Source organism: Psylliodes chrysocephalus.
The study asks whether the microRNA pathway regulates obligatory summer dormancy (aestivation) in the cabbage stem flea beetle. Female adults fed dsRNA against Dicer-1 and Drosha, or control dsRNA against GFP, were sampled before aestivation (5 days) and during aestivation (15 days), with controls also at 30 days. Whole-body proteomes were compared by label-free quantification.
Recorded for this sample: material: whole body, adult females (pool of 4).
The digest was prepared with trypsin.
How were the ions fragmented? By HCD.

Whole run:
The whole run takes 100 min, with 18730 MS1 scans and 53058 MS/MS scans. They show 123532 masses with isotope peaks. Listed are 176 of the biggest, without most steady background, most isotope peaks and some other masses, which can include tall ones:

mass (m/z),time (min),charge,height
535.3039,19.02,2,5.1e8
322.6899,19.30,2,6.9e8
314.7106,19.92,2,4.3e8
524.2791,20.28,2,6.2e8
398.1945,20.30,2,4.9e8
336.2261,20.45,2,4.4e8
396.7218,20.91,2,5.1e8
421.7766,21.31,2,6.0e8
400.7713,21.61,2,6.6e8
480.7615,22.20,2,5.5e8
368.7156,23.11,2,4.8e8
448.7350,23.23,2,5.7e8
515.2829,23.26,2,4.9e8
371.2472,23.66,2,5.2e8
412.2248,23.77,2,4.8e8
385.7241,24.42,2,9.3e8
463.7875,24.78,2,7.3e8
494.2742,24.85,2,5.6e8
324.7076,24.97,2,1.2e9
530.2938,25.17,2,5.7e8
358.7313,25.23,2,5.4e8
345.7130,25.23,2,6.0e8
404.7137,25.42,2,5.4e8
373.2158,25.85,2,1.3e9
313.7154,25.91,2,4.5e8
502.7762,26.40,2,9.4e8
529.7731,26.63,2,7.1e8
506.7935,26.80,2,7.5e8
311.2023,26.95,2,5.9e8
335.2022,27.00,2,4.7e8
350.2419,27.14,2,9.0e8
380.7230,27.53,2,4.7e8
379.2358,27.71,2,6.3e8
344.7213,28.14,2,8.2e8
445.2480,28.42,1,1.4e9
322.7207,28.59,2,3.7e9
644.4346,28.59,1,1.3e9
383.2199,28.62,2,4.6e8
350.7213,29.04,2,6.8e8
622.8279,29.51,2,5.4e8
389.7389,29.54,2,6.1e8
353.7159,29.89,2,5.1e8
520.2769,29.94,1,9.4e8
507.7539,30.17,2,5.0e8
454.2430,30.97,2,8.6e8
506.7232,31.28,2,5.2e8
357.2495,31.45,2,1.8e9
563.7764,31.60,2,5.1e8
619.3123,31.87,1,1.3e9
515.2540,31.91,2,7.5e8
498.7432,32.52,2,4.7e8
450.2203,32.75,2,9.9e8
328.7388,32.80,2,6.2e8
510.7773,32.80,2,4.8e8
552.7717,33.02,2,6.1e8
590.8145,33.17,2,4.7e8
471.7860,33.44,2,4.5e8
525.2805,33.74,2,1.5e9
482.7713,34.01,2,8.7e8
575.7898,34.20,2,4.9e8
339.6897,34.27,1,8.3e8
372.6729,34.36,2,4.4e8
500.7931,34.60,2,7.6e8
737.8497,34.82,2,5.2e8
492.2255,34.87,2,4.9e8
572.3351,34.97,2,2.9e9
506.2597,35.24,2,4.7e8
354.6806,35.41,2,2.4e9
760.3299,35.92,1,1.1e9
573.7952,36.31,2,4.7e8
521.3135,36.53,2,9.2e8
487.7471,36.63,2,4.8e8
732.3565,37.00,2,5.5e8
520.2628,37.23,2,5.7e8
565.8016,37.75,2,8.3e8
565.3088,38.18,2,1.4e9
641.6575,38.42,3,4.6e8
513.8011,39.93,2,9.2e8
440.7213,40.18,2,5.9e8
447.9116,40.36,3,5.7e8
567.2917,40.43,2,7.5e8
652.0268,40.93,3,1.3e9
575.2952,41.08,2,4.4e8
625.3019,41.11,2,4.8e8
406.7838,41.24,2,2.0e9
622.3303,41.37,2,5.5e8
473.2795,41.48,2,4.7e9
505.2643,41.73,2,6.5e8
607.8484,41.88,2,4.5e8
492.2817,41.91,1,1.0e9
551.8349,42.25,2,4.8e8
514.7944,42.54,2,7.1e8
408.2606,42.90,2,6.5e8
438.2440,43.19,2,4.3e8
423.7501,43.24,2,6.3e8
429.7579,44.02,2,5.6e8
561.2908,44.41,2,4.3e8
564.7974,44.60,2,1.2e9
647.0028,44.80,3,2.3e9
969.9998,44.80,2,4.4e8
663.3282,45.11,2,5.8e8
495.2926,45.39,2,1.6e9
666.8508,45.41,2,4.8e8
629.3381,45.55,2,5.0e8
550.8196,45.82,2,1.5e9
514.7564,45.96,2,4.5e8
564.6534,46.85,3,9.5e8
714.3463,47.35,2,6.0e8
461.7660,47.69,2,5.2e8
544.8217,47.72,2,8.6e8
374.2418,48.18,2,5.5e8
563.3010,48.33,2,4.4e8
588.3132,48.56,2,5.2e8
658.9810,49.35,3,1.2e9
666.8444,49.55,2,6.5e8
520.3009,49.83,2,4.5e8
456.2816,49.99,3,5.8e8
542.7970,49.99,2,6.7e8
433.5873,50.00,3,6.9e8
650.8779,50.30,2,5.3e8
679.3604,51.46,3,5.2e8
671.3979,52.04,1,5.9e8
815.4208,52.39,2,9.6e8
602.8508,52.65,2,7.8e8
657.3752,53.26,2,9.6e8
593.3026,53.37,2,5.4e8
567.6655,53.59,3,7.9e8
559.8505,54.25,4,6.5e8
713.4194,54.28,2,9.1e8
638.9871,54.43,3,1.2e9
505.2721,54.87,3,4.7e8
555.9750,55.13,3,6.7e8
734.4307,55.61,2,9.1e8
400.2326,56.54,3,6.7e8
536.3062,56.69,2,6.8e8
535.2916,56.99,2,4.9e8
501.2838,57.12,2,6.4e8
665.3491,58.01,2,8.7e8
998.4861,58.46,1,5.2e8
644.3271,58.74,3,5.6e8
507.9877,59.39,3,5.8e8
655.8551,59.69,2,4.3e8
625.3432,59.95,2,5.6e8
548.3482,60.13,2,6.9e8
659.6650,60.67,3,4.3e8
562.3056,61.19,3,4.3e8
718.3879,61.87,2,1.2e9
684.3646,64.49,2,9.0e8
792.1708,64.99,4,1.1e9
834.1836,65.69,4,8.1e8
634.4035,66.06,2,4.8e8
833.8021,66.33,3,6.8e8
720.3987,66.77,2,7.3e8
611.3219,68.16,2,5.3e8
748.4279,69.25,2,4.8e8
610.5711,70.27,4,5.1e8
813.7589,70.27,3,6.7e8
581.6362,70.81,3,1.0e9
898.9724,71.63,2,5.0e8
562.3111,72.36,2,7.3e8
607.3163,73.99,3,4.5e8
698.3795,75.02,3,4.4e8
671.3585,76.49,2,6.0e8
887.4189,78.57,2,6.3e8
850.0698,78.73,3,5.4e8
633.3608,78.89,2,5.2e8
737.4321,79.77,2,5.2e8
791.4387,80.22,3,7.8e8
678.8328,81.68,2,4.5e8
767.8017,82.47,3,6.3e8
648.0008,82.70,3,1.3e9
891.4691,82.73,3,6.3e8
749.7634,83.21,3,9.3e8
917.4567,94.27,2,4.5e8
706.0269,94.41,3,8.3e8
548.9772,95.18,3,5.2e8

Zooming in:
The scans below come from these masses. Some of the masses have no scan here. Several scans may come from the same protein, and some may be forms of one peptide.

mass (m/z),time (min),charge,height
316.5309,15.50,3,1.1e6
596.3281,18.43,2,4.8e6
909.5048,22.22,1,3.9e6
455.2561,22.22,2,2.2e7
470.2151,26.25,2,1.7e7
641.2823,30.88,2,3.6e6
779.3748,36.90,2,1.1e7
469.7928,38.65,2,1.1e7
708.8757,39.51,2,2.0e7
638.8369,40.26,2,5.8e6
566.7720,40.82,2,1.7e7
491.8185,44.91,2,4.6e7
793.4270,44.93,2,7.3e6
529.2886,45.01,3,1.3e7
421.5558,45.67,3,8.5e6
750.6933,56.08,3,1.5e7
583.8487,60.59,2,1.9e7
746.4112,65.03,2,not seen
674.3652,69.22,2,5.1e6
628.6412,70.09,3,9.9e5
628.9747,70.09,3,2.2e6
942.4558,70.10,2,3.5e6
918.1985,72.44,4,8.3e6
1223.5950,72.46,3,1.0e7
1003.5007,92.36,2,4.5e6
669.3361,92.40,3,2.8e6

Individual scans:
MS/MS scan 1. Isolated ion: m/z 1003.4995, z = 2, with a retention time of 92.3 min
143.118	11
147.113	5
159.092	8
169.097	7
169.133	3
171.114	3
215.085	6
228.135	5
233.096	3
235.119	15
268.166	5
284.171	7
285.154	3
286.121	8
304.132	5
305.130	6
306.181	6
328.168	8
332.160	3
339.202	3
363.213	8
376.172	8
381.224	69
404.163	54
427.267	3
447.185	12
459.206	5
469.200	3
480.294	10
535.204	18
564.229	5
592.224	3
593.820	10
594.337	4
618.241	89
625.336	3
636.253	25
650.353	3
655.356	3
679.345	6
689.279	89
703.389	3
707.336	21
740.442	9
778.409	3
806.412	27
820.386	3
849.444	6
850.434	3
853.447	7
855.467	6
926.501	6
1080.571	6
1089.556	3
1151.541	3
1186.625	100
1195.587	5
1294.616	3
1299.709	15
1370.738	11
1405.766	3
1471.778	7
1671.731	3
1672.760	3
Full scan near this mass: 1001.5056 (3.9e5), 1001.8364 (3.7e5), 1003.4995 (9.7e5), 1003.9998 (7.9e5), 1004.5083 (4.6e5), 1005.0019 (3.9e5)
Peptide call: C(pyrocam)FIMTALPYADFLVPHK 0.70
Protein: Ku domain-containing protein (PSYICH_LOCUS2976, A0A9P0G8Q2), if the peptide is right
Annotation: y1 (147.113), internal-MT-H2O (215.085), internal-MT (233.096), internal-PH (235.119), y2 (284.171), internal-MTA-H2O (286.121), internal-MTA (304.132), internal-PYA (332.160), y3-H2O (363.213), a3 (376.172), y3 (381.224), b3 (404.163), internal-PYAD (447.185), y4 (480.294), b4 (535.204), y10^2 (593.820), b5-H2O (618.241), b5 (636.253), y11^2 (650.353), b6-H2O (689.279), internal-PYADFL (707.336), y6 (740.442), b7 (820.386), y15-H2O^2 (849.444), y7 (855.467), y8 (926.501), y9 (1089.556), b10 (1151.541), y10 (1186.625), y11 (1299.709), y12 (1370.738), y13 (1471.778)

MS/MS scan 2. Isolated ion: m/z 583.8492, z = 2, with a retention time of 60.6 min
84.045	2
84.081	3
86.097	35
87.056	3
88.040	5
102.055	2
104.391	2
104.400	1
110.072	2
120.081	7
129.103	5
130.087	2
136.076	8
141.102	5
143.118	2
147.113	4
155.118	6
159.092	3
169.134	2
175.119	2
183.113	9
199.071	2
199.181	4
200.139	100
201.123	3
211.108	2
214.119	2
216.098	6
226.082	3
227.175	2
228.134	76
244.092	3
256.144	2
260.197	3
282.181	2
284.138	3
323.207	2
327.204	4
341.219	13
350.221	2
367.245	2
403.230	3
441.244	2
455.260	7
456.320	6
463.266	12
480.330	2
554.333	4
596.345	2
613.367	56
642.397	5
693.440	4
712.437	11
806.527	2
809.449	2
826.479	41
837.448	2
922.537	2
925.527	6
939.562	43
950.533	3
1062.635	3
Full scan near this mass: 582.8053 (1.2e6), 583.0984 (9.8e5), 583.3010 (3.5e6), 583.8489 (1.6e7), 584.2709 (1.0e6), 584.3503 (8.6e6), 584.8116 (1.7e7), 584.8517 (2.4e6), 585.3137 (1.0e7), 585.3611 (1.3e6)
Peptide call: NIINVPIRID 0.99
Protein: C-type lectin domain-containing protein (PSYICH_LOCUS6975, A0A9P0CPE6)
Annotation: Imm-L/I (86.097), a1 (87.056), Imm-D (88.040), internal-II-CO (199.181), a2 (200.139), b2-NH3 (211.108), internal-NV (214.119), internal-II (227.175), b2 (228.134), b3-H2O (323.207), internal-INV (327.204), b3 (341.219), internal-PIR (367.245), y3 (403.230), b4 (455.260), internal-PIRI (480.330), b5 (554.333), y5-NH3 (596.345), y5 (613.367), y6 (712.437), y7-NH3 (809.449), y7 (826.479), y8-NH3 (922.537), y8 (939.562)

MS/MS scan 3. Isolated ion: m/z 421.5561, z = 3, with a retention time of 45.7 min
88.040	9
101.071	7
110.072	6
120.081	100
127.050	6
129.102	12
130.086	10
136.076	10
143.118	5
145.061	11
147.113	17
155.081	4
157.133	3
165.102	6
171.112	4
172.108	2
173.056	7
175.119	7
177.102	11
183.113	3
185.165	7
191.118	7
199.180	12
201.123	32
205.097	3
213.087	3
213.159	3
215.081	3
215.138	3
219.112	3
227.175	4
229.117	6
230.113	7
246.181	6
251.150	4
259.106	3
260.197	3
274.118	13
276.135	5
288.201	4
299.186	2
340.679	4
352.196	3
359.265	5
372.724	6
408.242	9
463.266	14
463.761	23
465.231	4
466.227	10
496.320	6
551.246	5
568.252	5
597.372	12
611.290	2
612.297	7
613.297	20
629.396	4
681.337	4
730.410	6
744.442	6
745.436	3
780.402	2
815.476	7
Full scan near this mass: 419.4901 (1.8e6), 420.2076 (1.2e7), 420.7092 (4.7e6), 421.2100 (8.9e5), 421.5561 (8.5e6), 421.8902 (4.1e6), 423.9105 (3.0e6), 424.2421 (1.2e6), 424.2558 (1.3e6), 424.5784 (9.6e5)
Peptide call: DGFQAFTHLVK 0.99
Protein: Ku domain-containing protein (PSYICH_LOCUS2976, A0A9P0G8Q2)
Annotation: a1 (88.040), Imm-Q (101.071), Imm-H (110.072), Imm-F (120.081), y1-H2O (129.102), y1-NH3 (130.086), a2 (145.061), y1 (147.113), b2 (173.056), internal-GF-CO (177.102), internal-LV-CO (185.165), internal-AF-CO (191.118), internal-GF (205.097), internal-LV (213.159), internal-AF (219.112), y2 (246.181), internal-HL (251.150), internal-FQ (276.135), y5^2 (299.186), internal-THL (352.196), y3 (359.265), y6^2 (372.724), y7^2 (408.242), y8-H2O^2 (463.266), y8-NH3^2 (463.761), y4 (496.320), y5 (597.372), y6 (744.442), y7 (815.476)

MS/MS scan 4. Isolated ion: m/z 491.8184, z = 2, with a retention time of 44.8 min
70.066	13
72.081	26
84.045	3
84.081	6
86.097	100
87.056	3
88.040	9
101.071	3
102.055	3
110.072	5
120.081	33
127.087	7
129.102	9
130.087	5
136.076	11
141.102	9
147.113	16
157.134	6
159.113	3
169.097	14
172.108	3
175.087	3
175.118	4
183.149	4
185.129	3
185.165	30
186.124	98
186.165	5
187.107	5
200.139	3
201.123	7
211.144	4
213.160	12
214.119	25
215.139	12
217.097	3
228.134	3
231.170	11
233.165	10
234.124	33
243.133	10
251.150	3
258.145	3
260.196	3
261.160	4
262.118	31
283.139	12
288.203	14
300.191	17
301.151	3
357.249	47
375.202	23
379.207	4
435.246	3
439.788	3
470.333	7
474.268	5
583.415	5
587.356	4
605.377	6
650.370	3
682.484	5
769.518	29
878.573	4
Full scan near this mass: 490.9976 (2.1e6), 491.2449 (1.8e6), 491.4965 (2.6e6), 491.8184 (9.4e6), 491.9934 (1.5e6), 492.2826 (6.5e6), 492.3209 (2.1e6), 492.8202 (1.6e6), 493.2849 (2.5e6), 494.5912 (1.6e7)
Peptide call: NVSVIIPIK 0.99
Protein: Regucalcin (PSYICH_LOCUS7004, A0A9P0CTA7)
Annotation: Imm-P (70.066), Imm-V (72.081), Imm-K-NH3 (84.081), Imm-L/I (86.097), a1 (87.056), y1-H2O (129.102), y1-NH3 (130.087), y1 (147.113), internal-VS-CO (159.113), internal-VS-H2O (169.097), internal-IP-CO (183.149), internal-VI-CO (185.165), a2 (186.124), internal-VS (187.107), internal-IP (211.144), internal-VI (213.160), b2 (214.119), y2 (260.196), b3-H2O (283.139), internal-SVI (300.191), b3 (301.151), y3 (357.249), y4 (470.333), y5 (583.415), y6 (682.484), y7 (769.518)

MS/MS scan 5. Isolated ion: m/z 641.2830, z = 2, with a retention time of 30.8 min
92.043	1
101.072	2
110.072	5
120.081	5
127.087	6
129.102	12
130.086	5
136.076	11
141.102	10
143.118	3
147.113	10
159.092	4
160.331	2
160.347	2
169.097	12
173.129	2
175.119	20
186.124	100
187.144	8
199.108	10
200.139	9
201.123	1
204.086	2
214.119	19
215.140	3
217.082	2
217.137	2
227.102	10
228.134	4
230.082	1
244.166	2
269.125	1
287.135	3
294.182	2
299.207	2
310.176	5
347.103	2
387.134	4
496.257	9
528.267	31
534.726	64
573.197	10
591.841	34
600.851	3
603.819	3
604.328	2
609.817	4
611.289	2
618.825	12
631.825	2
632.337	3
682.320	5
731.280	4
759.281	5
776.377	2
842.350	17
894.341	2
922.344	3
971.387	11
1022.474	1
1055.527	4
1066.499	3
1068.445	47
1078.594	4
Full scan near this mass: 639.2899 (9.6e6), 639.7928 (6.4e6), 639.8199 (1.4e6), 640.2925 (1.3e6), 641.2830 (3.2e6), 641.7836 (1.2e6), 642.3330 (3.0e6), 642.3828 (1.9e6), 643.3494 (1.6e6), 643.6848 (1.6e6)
Peptide call: NVPEC(cam)ADWYK 0.99
Protein: Chitin-binding type-2 domain-containing protein (PSYICH_LOCUS9865, A0A9P0D4H3)
Annotation: y1-H2O (129.102), y1-NH3 (130.086), Imm-Y (136.076), y1 (147.113), Imm-W (159.092), a2 (186.124), internal-PE-CO (199.108), b2 (214.119), internal-PE (227.102), y2 (310.176), internal-C(cam)AD (347.103), internal-PEC(cam) (387.134), y3 (496.257), y8^2 (534.726), internal-PEC(cam)AD (573.197), y5 (682.320), internal-PEC(cam)ADW (759.281), y6 (842.350), y7 (971.387), y8 (1068.445)

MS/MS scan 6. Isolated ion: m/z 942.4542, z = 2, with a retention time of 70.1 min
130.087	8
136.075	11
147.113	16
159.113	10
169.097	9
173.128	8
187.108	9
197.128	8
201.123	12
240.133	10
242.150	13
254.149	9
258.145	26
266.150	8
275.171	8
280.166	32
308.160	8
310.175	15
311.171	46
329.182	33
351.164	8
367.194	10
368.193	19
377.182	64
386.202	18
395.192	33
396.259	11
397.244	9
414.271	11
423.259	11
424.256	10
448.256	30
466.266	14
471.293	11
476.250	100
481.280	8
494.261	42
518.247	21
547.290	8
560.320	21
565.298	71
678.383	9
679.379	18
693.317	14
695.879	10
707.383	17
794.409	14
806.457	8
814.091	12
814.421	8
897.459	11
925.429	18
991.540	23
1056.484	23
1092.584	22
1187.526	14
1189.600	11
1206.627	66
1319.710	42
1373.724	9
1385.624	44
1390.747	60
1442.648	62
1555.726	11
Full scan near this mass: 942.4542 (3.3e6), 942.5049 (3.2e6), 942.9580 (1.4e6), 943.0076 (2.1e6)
Peptide call: AGISLGPTMMMDIYQQK 0.99
Protein: Ku domain-containing protein (PSYICH_LOCUS2976, A0A9P0G8Q2)
Annotation: y1-NH3 (130.087), Imm-Y (136.075), y1 (147.113), b3 (242.150), y2-NH3 (258.145), y2 (275.171), b4-H2O (311.171), b4 (329.182), y3-NH3 (386.202), b5-H2O (424.256), b6-H2O (481.280), y5 (679.379), y11^2 (693.317), y6 (794.409), y8 (1056.484), y9 (1187.526), y11 (1385.624), y12 (1442.648), y13 (1555.726)

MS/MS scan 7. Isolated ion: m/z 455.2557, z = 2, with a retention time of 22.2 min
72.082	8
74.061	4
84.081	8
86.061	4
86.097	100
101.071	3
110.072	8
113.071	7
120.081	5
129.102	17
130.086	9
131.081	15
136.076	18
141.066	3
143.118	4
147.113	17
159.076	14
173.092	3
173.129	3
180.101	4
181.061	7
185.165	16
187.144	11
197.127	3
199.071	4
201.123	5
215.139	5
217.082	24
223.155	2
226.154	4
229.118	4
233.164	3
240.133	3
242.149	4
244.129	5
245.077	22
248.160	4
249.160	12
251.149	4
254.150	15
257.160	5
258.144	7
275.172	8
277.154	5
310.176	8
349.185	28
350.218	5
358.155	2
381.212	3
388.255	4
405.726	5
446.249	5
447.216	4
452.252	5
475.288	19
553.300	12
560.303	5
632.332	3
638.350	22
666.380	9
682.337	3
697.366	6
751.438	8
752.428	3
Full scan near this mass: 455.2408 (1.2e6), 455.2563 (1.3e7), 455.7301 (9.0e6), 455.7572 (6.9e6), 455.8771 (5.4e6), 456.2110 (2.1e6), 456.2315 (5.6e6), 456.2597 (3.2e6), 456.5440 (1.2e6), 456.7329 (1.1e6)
Peptide call: GTLYSIQK 0.99
Protein: Regucalcin (PSYICH_LOCUS7004, A0A9P0CTA7)
Annotation: Imm-T (74.061), Imm-K-NH3 (84.081), Imm-L/I (86.097), Imm-Q (101.071), y1-H2O (129.102), y1-NH3 (130.086), a2 (131.081), Imm-Y (136.076), b2-H2O (141.066), y1 (147.113), b2 (159.076), internal-SI-CO (173.129), internal-TL-CO (187.144), internal-TL-H2O (197.127), internal-SI (201.123), internal-TL (215.139), internal-IQ (242.149), internal-LY-CO (249.160), b3-H2O (254.150), y2-H2O (257.160), y2-NH3 (258.144), y2 (275.172), internal-LY (277.154), y3 (388.255), precursor-H2O^2 (446.249), y4 (475.288), y5 (638.350), y6 (751.438)

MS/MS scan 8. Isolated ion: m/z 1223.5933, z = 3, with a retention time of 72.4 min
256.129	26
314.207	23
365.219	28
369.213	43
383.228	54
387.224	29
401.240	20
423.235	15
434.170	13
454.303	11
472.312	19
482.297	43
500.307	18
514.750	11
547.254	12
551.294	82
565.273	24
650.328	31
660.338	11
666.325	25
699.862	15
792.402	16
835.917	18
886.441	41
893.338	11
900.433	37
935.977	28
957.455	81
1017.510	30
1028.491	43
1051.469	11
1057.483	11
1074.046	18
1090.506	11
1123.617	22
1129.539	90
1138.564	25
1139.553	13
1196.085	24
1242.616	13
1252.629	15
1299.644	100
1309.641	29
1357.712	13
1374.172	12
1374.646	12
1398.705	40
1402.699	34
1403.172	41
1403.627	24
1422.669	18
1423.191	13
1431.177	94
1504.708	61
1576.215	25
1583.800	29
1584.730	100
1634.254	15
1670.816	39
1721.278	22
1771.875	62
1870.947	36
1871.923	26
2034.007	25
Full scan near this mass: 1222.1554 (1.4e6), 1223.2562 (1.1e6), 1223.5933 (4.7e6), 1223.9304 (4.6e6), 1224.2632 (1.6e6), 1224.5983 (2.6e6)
Peptide call: IISSVC(cam)FGGENLDELYVTSGQVGITAGPHDGATFR via the M+1 peak 0.99
Protein: Regucalcin (PSYICH_LOCUS7004, A0A9P0CTA7)
Annotation: b3 (314.207), b4-H2O (383.228), internal-ISSV (387.224), b4 (401.240), y3 (423.235), internal-SSVC(cam) (434.170), a5 (472.312), b5-H2O (482.297), b5 (500.307), y10^2 (514.750), y5 (551.294), y11^2 (565.273), y13^2 (650.328), b6 (660.338), y6 (666.325), y14^2 (699.862), y16^2 (792.402), y17^2 (835.917), y18^2 (886.441), y8 (900.433), y19^2 (935.977), y9 (957.455), y20^2 (1017.510), y10 (1028.491), y21^2 (1074.046), y11 (1129.539), y22^2 (1138.564), y23^2 (1196.085), y12 (1242.616), y24^2 (1252.629), y13 (1299.644), y25^2 (1309.641), y26^2 (1374.172), b13-H2O (1374.646), y14 (1398.705), y27^2 (1402.699), y28-NH3^2 (1422.669), y28^2 (1431.177), y29^2 (1504.708), y30-NH3^2 (1576.215), y16 (1583.800), y30^2 (1584.730), y31^2 (1634.254), y17 (1670.816), y33^2 (1721.278), y18 (1771.875), y19 (1870.947), y20 (2034.007)

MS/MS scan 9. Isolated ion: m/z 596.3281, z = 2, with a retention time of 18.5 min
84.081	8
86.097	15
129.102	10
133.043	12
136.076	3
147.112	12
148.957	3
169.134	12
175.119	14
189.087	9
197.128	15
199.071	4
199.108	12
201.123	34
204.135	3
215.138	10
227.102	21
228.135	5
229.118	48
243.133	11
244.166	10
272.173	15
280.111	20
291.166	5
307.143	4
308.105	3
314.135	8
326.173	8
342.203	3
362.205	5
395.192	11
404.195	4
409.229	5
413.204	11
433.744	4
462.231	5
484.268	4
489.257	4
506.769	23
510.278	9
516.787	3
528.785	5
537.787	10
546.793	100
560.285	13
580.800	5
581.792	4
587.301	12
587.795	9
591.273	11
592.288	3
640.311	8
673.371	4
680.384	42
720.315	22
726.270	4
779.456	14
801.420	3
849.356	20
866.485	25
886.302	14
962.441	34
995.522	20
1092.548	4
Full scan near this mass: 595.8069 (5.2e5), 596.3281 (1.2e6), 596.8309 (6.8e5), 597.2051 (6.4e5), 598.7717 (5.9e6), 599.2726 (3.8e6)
Peptide call: VPESVGLTHPR 0.99
Protein: Chitin-binding type-2 domain-containing protein (PSYICH_LOCUS9865, A0A9P0D4H3)
Annotation: Imm-L/I (86.097), a2 (169.134), y1 (175.119), b2 (197.128), internal-PE-CO (199.108), internal-LT (215.138), internal-PE (227.102), y2 (272.173), internal-PES (314.135), b3 (326.173), b4-H2O (395.192), y3 (409.229), b4 (413.204), y8^2 (433.744), y9-H2O^2 (489.257), y4 (510.278), y10-H2O^2 (537.787), y10^2 (546.793), y6 (680.384), y7 (779.456), y8 (866.485), y9 (995.522)

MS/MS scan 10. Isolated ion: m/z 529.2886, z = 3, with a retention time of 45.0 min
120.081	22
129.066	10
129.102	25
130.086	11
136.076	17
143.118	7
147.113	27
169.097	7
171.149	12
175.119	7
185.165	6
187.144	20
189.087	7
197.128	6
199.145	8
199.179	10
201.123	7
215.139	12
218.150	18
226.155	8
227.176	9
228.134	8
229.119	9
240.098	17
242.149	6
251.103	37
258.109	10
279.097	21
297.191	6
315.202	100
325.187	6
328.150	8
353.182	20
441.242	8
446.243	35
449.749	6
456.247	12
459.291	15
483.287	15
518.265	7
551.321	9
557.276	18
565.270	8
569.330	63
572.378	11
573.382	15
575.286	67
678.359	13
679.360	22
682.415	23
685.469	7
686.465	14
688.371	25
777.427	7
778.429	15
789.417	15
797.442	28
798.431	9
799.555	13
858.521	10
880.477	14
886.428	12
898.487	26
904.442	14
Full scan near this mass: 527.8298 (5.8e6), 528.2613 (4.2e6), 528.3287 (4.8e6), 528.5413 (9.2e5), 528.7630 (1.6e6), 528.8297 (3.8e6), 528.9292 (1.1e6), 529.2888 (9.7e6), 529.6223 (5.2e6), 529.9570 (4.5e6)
Peptide call: KPETLLDTIEMPAK 0.99
Protein: Regucalcin (PSYICH_LOCUS7004, A0A9P0CTA7)
Annotation: y1-H2O (129.102), y1-NH3 (130.086), y1 (147.113), b3-H2O^2 (169.097), internal-TL-CO (187.144), internal-TL-H2O (197.128), internal-LL-CO (199.179), y2-NH3 (201.123), internal-TL (215.139), y2 (218.150), b2 (226.155), internal-LL (227.176), internal-LD (229.119), y3-H2O (297.191), y3 (315.202), internal-PET (328.150), y4 (446.243), b8^2 (449.749), b4 (456.247), b5-H2O (551.321), y5-H2O (557.276), b5 (569.330), y5 (575.286), b6 (682.415), y6 (688.371), y7 (789.417), b7 (797.442), b8-H2O (880.477), y8-H2O (886.428), b8 (898.487), y8 (904.442)

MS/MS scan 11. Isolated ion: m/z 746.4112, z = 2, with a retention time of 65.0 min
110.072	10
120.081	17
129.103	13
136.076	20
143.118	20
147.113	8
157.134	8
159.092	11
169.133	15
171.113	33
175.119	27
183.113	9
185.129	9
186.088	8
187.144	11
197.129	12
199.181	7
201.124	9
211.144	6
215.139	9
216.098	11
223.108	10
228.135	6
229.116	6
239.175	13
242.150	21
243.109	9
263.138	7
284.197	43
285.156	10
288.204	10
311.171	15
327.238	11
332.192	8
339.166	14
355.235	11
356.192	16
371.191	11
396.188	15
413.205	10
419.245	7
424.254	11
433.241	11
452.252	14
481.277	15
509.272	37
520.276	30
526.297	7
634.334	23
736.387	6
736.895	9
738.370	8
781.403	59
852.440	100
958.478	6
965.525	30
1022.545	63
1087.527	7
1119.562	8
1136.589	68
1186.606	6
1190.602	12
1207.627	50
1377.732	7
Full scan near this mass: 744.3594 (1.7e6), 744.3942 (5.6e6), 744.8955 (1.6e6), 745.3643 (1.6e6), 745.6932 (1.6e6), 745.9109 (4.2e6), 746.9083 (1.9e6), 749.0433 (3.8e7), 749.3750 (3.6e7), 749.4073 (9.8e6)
Peptide call: IGIANGLAFNTMLR via the M+1 peak 0.99
Protein: Regucalcin (PSYICH_LOCUS7004, A0A9P0CTA7)
Annotation: Imm-F (120.081), a2 (143.118), internal-IA-CO (157.134), b2 (171.113), y1 (175.119), internal-IA (185.129), internal-AN (186.088), internal-NT (216.098), internal-GIA (242.150), internal-ANG (243.109), b3 (284.197), internal-NGL (285.156), y2 (288.204), a4 (327.238), b4 (355.235), internal-GIAN (356.192), y3 (419.245), b5-NH3 (452.252), b6-NH3 (509.272), b6 (526.297), y5 (634.334), y6 (781.403), y7 (852.440), y8 (965.525), y9 (1022.545), y10-NH3 (1119.562), y10 (1136.589), y11-NH3 (1190.602), y11 (1207.627), y13 (1377.732)

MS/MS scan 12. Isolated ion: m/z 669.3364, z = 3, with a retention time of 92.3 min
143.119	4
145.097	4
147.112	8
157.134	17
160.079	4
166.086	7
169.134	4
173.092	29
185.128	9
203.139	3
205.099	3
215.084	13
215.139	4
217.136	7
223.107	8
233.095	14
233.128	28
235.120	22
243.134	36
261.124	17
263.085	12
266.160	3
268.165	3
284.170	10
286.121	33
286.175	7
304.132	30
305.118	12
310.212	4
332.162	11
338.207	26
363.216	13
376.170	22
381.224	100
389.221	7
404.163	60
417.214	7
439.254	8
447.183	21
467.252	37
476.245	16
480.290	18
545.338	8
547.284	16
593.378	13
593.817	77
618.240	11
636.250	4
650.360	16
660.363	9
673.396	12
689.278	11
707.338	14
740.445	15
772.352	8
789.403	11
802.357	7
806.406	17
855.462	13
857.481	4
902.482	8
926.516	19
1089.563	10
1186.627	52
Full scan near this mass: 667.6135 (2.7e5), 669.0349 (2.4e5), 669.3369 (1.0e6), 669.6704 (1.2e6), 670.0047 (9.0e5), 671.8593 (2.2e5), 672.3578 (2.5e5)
Peptide call: C(pyrocam)FIMTALPYADFLVPHK 0.70
Protein: Ku domain-containing protein (PSYICH_LOCUS2976, A0A9P0G8Q2), if the peptide is right
Annotation: internal-TA-CO (145.097), y1 (147.112), internal-AL-CO (157.134), internal-TA (173.092), internal-AL (185.128), internal-MT-CO (205.099), internal-MT-H2O (215.084), internal-MT (233.095), internal-PY-CO (233.128), internal-PH (235.120), internal-PY (261.124), a2 (263.085), y2-H2O (266.160), internal-TAL-H2O (268.165), y2 (284.170), internal-MTA-H2O (286.121), internal-TAL (286.175), internal-MTA (304.132), internal-LVP (310.212), internal-PYA (332.162), y3-H2O (363.216), a3 (376.170), y3 (381.224), b3 (404.163), internal-IMTA (417.214), y4 (480.290), y5 (593.378), y10^2 (593.817), b5-H2O (618.240), b5 (636.250), y11^2 (650.360), b6-H2O (689.278), internal-PYADFL (707.338), y6 (740.445), b7-H2O (802.357), y7 (855.462), y8 (926.516), y9 (1089.563), y10 (1186.627)

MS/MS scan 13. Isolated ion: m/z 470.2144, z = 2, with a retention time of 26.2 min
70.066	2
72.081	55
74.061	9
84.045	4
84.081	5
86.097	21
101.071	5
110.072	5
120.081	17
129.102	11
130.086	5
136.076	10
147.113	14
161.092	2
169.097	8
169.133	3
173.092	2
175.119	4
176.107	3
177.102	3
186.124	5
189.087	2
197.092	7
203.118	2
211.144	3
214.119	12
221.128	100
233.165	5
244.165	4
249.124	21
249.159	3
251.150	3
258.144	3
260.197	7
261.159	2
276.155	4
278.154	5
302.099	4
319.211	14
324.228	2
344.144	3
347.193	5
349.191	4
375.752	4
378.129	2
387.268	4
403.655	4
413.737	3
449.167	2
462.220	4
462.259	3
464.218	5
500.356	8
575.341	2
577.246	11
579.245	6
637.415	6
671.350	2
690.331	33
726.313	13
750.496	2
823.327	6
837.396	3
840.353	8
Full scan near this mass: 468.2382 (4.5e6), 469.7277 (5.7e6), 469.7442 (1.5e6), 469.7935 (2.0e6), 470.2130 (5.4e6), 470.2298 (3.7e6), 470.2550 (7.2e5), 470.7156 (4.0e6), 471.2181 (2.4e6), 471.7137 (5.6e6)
Peptide call: VNFDDAMK 0.99
Protein: C-type lectin domain-containing protein (PSYICH_LOCUS6975, A0A9P0CPE6)
Annotation: Imm-V (72.081), Imm-K-NH3 (84.081), Imm-F (120.081), y1-H2O (129.102), y1-NH3 (130.086), y1 (147.113), a2 (186.124), b2-NH3 (197.092), b2 (214.119), y2 (278.154), internal-DDA (302.099), y3 (349.191), internal-FDD (378.129), internal-FDDA (449.167), y4 (464.218), y5 (579.245), y6 (726.313), y7-NH3 (823.327), y7 (840.353)

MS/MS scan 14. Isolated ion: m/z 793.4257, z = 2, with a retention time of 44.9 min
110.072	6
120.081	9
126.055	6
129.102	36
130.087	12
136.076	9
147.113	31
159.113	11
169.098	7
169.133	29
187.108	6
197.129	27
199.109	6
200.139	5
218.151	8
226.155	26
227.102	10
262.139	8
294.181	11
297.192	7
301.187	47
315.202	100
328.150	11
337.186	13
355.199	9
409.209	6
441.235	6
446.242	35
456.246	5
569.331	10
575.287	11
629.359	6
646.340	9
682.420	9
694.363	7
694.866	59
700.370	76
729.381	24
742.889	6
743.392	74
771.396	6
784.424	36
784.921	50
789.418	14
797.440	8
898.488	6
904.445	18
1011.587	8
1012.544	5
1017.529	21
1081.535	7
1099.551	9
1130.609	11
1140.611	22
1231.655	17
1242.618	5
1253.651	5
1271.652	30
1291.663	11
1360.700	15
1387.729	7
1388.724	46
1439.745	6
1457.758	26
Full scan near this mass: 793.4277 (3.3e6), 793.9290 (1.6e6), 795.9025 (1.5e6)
The same neutral mass as scan 10, at another charge and at about the same time. Recurring here: scan 10's b8, y1, y2, y3, y4, y5, y7 and y8.
Peptide call: KPETLLDTIEMPAK 0.99
Protein: Regucalcin (PSYICH_LOCUS7004, A0A9P0CTA7)
Annotation: y1-H2O (129.102), y1-NH3 (130.087), y1 (147.113), internal-PA (169.098), internal-PE-CO (199.109), y2-H2O (200.139), y2 (218.151), b2 (226.155), internal-PE (227.102), y3-H2O (297.192), y3 (315.202), internal-PET (328.150), b3-H2O (337.186), b3 (355.199), b8-NH3^2 (441.235), y4 (446.242), b4 (456.246), b5 (569.331), y5 (575.287), b6 (682.420), y13^2 (729.381), precursor-H2O^2 (784.424), precursor-NH3^2 (784.921), y7 (789.418), b7 (797.440), b8 (898.488), y8 (904.445), y9 (1017.529), y10 (1130.609), b10 (1140.611), y11 (1231.655), b11-H2O (1253.651), b11 (1271.652), y12 (1360.700), b13 (1439.745), y13 (1457.758)

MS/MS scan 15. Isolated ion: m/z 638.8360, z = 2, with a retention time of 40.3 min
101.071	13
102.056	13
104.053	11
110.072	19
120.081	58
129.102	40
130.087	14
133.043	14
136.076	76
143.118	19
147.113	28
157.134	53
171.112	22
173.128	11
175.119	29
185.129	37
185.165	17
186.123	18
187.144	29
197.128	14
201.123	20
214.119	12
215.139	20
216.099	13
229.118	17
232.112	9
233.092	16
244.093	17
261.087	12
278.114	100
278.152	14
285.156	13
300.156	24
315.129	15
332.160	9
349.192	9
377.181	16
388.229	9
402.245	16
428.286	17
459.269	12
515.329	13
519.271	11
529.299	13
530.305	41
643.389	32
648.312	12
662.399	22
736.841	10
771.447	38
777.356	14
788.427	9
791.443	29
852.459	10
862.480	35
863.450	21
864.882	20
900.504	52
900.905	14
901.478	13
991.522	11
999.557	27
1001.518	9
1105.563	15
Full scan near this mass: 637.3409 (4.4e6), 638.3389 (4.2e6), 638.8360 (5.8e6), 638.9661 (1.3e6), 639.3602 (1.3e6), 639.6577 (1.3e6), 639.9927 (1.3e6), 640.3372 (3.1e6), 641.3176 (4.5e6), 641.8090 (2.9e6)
Peptide call: YNVEQIANAVR 0.99
Protein: Uncharacterized protein (PSYICH_LOCUS1554, A0A9P0G531)
Annotation: Imm-Q (101.071), Imm-E (102.056), Imm-Y (136.076), y1 (175.119), b2-NH3 (261.087), b2 (278.114), internal-NAV (285.156), b3 (377.181), y4 (459.269), y5 (530.305), y6 (643.389), y7 (771.447), y9 (999.557)

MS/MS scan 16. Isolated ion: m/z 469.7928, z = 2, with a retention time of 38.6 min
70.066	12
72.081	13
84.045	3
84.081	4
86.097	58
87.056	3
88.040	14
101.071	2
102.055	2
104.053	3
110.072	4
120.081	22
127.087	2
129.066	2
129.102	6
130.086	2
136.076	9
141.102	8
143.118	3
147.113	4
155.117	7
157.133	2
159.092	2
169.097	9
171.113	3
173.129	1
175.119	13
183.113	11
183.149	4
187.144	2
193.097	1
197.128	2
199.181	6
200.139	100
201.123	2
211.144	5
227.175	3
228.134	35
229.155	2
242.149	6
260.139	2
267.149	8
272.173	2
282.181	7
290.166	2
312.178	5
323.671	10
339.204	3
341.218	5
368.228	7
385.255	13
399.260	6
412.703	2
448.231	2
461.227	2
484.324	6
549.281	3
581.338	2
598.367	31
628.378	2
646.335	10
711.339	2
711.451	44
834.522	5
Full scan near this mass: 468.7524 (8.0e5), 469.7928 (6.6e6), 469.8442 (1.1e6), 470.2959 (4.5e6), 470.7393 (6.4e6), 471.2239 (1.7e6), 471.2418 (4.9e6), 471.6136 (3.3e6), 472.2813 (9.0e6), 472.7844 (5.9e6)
Against scan 2, this peptide measures about 228.11 Da lighter. The peaks in common include scan 2's b2 and b3. Shifted by that mass: that scan's y3 to 175.119 (y1 here), y5 to 385.255 (y3 here), y6 to 484.324 (y4 here), y7 to 598.367 (y5 here), y8 to 711.451 (y6 here).
Peptide call: NIINVPIR 0.98
Protein: C-type lectin domain-containing protein (PSYICH_LOCUS6975, A0A9P0CPE6)
Annotation: Imm-P (70.066), Imm-V (72.081), Imm-L/I (86.097), a1 (87.056), y1 (175.119), internal-PI-CO (183.149), internal-VP (197.128), internal-II-CO (199.181), a2 (200.139), internal-PI (211.144), internal-II (227.175), b2 (228.134), b3 (341.218), y3-NH3 (368.228), y3 (385.255), y4 (484.324), y5-NH3 (581.338), y5 (598.367), y6 (711.451)

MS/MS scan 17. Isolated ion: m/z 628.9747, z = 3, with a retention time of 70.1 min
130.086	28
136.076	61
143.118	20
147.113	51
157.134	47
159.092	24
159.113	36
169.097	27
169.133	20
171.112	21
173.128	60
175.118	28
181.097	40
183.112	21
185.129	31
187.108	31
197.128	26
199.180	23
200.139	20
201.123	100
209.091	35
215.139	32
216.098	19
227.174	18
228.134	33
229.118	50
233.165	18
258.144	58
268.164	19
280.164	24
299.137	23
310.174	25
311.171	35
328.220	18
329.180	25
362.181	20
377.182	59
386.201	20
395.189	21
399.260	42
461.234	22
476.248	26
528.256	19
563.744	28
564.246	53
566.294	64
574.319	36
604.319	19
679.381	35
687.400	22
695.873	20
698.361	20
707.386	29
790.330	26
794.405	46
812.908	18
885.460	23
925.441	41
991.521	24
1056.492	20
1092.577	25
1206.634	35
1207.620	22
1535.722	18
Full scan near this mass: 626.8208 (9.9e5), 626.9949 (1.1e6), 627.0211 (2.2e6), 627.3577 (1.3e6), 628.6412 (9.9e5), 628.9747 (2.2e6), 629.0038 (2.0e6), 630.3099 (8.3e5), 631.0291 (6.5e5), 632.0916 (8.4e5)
Peptide call: AGISLGPTMMMDIYQQK via the M+1 peak 0.90
Protein: Ku domain-containing protein (PSYICH_LOCUS2976, A0A9P0G8Q2)
Annotation: y1-NH3 (130.086), Imm-Y (136.076), y1 (147.113), y2-NH3 (258.144), internal-LGP (268.164), b4-H2O (311.171), b4 (329.180), y3-NH3 (386.201), y4 (566.294), y5 (679.381), y6 (794.405), y7 (925.441), y8 (1056.492)

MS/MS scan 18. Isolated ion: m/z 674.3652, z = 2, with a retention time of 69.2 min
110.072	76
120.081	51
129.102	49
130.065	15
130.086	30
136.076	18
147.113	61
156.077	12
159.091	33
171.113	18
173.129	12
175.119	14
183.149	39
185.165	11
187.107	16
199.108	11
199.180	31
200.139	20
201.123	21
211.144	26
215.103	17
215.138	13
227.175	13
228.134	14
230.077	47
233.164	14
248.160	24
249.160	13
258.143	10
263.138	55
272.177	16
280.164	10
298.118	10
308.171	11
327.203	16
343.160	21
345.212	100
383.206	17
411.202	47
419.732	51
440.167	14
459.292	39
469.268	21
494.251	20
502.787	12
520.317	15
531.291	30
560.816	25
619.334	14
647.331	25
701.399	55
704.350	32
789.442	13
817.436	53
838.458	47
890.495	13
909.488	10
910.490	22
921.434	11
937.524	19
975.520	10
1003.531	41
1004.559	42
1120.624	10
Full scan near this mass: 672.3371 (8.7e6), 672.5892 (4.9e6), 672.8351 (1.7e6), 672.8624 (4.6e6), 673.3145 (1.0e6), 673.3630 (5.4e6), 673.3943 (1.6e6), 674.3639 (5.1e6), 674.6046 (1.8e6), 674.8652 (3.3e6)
Peptide call: (pyro)-QWIVHGIWPTK 0.99
Protein: Uncharacterized protein (PSYICH_LOCUS1554, A0A9P0G531)
Annotation: Imm-H (110.072), y1-H2O (129.102), y1-NH3 (130.086), y1 (147.113), Imm-W (159.091), internal-GI (171.113), internal-PT (199.108), y2 (248.160), b2 (298.118), internal-HGI (308.171), y3-H2O (327.203), y3 (345.212), a3 (383.206), b3 (411.202), y7^2 (419.732), y8^2 (469.268), internal-HGIW (494.251), y4 (531.291), a5 (619.334), b5 (647.331), y6 (701.399), b6 (704.350), a7 (789.442), b7 (817.436), y7 (838.458), y8 (937.524)

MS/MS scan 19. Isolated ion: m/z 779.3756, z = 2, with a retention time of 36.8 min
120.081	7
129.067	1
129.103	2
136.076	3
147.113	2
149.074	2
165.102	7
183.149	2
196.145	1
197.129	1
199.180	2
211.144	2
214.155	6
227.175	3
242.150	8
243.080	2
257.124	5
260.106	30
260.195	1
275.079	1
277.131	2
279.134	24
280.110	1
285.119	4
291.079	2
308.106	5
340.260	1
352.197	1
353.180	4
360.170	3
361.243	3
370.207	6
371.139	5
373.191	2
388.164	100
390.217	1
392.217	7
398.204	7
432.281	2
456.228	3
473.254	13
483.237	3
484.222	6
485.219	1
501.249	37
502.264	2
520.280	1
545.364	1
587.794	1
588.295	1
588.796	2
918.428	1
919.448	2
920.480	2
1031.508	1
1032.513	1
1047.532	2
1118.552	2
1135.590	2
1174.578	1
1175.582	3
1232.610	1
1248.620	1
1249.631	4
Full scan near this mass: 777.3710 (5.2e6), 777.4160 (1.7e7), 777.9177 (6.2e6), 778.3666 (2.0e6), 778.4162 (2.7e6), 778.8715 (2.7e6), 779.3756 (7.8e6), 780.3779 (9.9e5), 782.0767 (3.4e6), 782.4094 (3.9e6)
Peptide call: FC(cam)NSQDMQLATLK via the M+2 peak 0.85
Protein: C-type lectin domain-containing protein (PSYICH_LOCUS6975, A0A9P0CPE6)
Annotation: Imm-F (120.081), y1-H2O (129.103), y1 (147.113), y2 (260.195), a2 (280.110), b2 (308.106), y3 (361.243), y4 (432.281), y5 (545.364), y9 (1047.532), y11 (1248.620), y11 isotope (1249.631)

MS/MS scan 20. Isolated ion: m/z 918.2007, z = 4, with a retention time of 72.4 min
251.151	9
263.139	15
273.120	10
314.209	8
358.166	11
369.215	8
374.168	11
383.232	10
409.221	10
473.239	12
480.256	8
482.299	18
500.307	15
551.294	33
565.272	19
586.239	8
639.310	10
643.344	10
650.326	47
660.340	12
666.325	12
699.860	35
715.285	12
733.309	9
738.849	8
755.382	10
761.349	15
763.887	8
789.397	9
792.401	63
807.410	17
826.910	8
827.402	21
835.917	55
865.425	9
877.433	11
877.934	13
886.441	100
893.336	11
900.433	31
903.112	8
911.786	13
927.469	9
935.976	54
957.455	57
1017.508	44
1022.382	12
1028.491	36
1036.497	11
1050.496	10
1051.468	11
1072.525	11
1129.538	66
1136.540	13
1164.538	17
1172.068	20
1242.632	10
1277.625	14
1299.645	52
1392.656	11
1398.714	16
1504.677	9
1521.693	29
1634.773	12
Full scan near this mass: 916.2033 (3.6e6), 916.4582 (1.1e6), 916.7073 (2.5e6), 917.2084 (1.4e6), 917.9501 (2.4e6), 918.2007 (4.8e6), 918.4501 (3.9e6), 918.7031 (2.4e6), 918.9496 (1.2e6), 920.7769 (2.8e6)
Peptide call: IISSVC(cam)FGGENLDELYVTSGQVGITAGPHDGATFR via the M+2 peak 0.99
Protein: Regucalcin (PSYICH_LOCUS7004, A0A9P0CTA7)
Annotation: internal-YV (263.139), internal-SGQ (273.120), b3 (314.209), internal-TSGQ (374.168), b4-H2O (383.232), b5-H2O (482.299), b5 (500.307), y5 (551.294), y11^2 (565.272), y13^2 (650.326), b6 (660.340), y6 (666.325), y14^2 (699.860), y15-NH3^2 (755.382), y15^2 (763.887), b7-H2O (789.397), y16^2 (792.401), b7 (807.410), y17-H2O^2 (826.910), y17-NH3^2 (827.402), y17^2 (835.917), y18-H2O^2 (877.433), y18-NH3^2 (877.934), y18^2 (886.441), y8 (900.433), y19-NH3^2 (927.469), y19^2 (935.976), y9 (957.455), y20^2 (1017.508), y10 (1028.491), b10 (1050.496), y11 (1129.538), a11 (1136.540), b11 (1164.538), y12 (1242.632), b12 (1277.625), y13 (1299.645), b13 (1392.656), y14 (1398.714), b14-NH3 (1504.677), b14 (1521.693), b15 (1634.773)

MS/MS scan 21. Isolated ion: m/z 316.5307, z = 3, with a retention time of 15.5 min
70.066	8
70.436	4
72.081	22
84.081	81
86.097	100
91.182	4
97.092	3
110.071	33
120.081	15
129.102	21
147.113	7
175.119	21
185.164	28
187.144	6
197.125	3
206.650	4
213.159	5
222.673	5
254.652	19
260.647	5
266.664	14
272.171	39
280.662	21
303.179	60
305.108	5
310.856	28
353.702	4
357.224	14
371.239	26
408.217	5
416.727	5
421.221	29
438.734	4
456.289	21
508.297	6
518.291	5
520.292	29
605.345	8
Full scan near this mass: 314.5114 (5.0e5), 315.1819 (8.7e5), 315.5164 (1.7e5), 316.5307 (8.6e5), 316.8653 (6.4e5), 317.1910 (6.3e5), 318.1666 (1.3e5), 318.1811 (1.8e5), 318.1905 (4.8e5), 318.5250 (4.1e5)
Peptide call: KLTPHVPR 0.99
Protein: Regucalcin (PSYICH_LOCUS7004, A0A9P0CTA7)
Annotation: Imm-P (70.066), Imm-V (72.081), Imm-K-NH3 (84.081), Imm-L/I (86.097), Imm-H (110.071), y1 (175.119), y4^2 (254.652), y2 (272.171), b5-NH3^2 (280.662), y5^2 (303.179), precursor-NH3^3 (310.856), y6^2 (353.702), y3 (371.239), y4 (508.297), y5 (605.345)

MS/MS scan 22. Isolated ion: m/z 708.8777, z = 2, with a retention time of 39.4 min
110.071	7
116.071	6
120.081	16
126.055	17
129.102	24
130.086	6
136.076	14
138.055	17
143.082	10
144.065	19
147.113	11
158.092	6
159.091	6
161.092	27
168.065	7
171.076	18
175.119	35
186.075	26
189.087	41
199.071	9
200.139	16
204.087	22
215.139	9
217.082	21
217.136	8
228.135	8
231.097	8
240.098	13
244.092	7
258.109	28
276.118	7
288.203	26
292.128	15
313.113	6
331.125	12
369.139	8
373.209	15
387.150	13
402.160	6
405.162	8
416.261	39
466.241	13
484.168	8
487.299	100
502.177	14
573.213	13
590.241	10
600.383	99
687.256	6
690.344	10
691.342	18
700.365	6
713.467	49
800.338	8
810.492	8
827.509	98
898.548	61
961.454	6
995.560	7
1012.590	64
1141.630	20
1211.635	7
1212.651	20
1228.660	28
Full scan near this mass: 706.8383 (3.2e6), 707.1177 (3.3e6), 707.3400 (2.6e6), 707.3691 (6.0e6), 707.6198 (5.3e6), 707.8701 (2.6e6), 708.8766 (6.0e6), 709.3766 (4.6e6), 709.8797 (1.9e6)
Peptide call: TSSENANLLAQLR 0.99
Protein: C-type lectin domain-containing protein (PSYICH_LOCUS6975, A0A9P0CPE6)
Annotation: y1-NH3 (158.092), a2 (161.092), b2-H2O (171.076), y1 (175.119), b2 (189.087), internal-SE-H2O (199.071), internal-NL-CO (200.139), internal-SE (217.082), internal-NL (228.135), internal-EN (244.092), b3-H2O (258.109), b3 (276.118), y2 (288.203), internal-SEN-H2O (313.113), internal-SEN (331.125), b4-H2O (387.150), internal-SENA (402.160), b4 (405.162), y3 (416.261), y4 (487.299), b5-NH3 (502.177), b6-NH3 (573.213), b6 (590.241), y5 (600.383), b7-NH3 (687.256), precursor-NH3^2 (700.365), y6 (713.467), b8-NH3 (800.338), y7 (827.509), y8 (898.548), y9-NH3 (995.560), y9 (1012.590), y10 (1141.630), y11-NH3 (1211.635), y11 (1228.660)

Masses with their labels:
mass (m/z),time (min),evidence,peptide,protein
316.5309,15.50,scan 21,KLTPHVPR,Regucalcin (A0A9P0CTA7)
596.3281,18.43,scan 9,VPESVGLTHPR,Chitin-binding type-2 domain-containing protein (A0A9P0D4H3)
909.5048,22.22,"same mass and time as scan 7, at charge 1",GTLYSIQK,Regucalcin (A0A9P0CTA7)
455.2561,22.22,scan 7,GTLYSIQK,Regucalcin (A0A9P0CTA7)
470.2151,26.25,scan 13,VNFDDAMK,C-type lectin domain-containing protein (A0A9P0CPE6)
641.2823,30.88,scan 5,NVPEC(cam)ADWYK,Chitin-binding type-2 domain-containing protein (A0A9P0D4H3)
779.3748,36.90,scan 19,FC(cam)NSQDMQLATLK via the M+2 peak,C-type lectin domain-containing protein (A0A9P0CPE6)
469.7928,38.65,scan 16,NIINVPIR,C-type lectin domain-containing protein (A0A9P0CPE6)
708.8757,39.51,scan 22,TSSENANLLAQLR,C-type lectin domain-containing protein (A0A9P0CPE6)
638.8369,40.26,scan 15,YNVEQIANAVR,Uncharacterized protein (A0A9P0G531)
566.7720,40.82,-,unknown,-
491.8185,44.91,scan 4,NVSVIIPIK,Regucalcin (A0A9P0CTA7)
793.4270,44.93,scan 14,KPETLLDTIEMPAK,Regucalcin (A0A9P0CTA7)
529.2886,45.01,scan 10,KPETLLDTIEMPAK,Regucalcin (A0A9P0CTA7)
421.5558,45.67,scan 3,DGFQAFTHLVK,Ku domain-containing protein (A0A9P0G8Q2)
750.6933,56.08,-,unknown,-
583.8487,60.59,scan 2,NIINVPIRID,C-type lectin domain-containing protein (A0A9P0CPE6)
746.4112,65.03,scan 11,IGIANGLAFNTMLR via the M+1 peak,Regucalcin (A0A9P0CTA7)
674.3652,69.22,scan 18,(pyro)-QWIVHGIWPTK,Uncharacterized protein (A0A9P0G531)
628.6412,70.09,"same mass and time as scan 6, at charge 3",AGISLGPTMMMDIYQQK,Ku domain-containing protein (A0A9P0G8Q2)
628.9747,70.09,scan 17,AGISLGPTMMMDIYQQK via the M+1 peak,Ku domain-containing protein (A0A9P0G8Q2)
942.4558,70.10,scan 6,AGISLGPTMMMDIYQQK,Ku domain-containing protein (A0A9P0G8Q2)
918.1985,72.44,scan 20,IISSVC(cam)FGGENLDELYVTSGQVGITAGPHDGATFR via the M+2 peak,Regucalcin (A0A9P0CTA7)
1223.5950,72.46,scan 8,IISSVC(cam)FGGENLDELYVTSGQVGITAGPHDGATFR via the M+1 peak,Regucalcin (A0A9P0CTA7)
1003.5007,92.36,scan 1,C(pyrocam)FIMTALPYADFLVPHK (uncertain),"Ku domain-containing protein (A0A9P0G8Q2), if the peptide is right"
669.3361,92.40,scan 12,C(pyrocam)FIMTALPYADFLVPHK (uncertain),"Ku domain-containing protein (A0A9P0G8Q2), if the peptide is right"

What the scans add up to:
- Scans 2, 13, 16, 19 and 22: 5 peptides of C-type lectin domain-containing protein (PSYICH_LOCUS6975, A0A9P0CPE6). These scans cover residues 46-79 and 166-175 of its 175 residues.
- Scans 3, 6 and 17: 2 peptides of Ku domain-containing protein (PSYICH_LOCUS2976, A0A9P0G8Q2). These scans cover residues 333-343 and 427-443 of its 495 residues. Scans 1 and 12 may belong here too.
- Scans 4, 7, 8, 10, 11, 14, 20 and 21: 6 peptides of Regucalcin (PSYICH_LOCUS7004, A0A9P0CTA7). These scans cover residues 55-63, 138-145, 147-168 and 238-286 of its 302 residues.
- Scans 5 and 9: 2 peptides of Chitin-binding type-2 domain-containing protein (PSYICH_LOCUS9865, A0A9P0D4H3). These scans cover residues 75-85 and 127-136 of its 174 residues.
- Scans 15 and 18: 2 peptides of Uncharacterized protein (PSYICH_LOCUS1554, A0A9P0G531). These scans cover residues 64-74 and 170-180 of its 287 residues.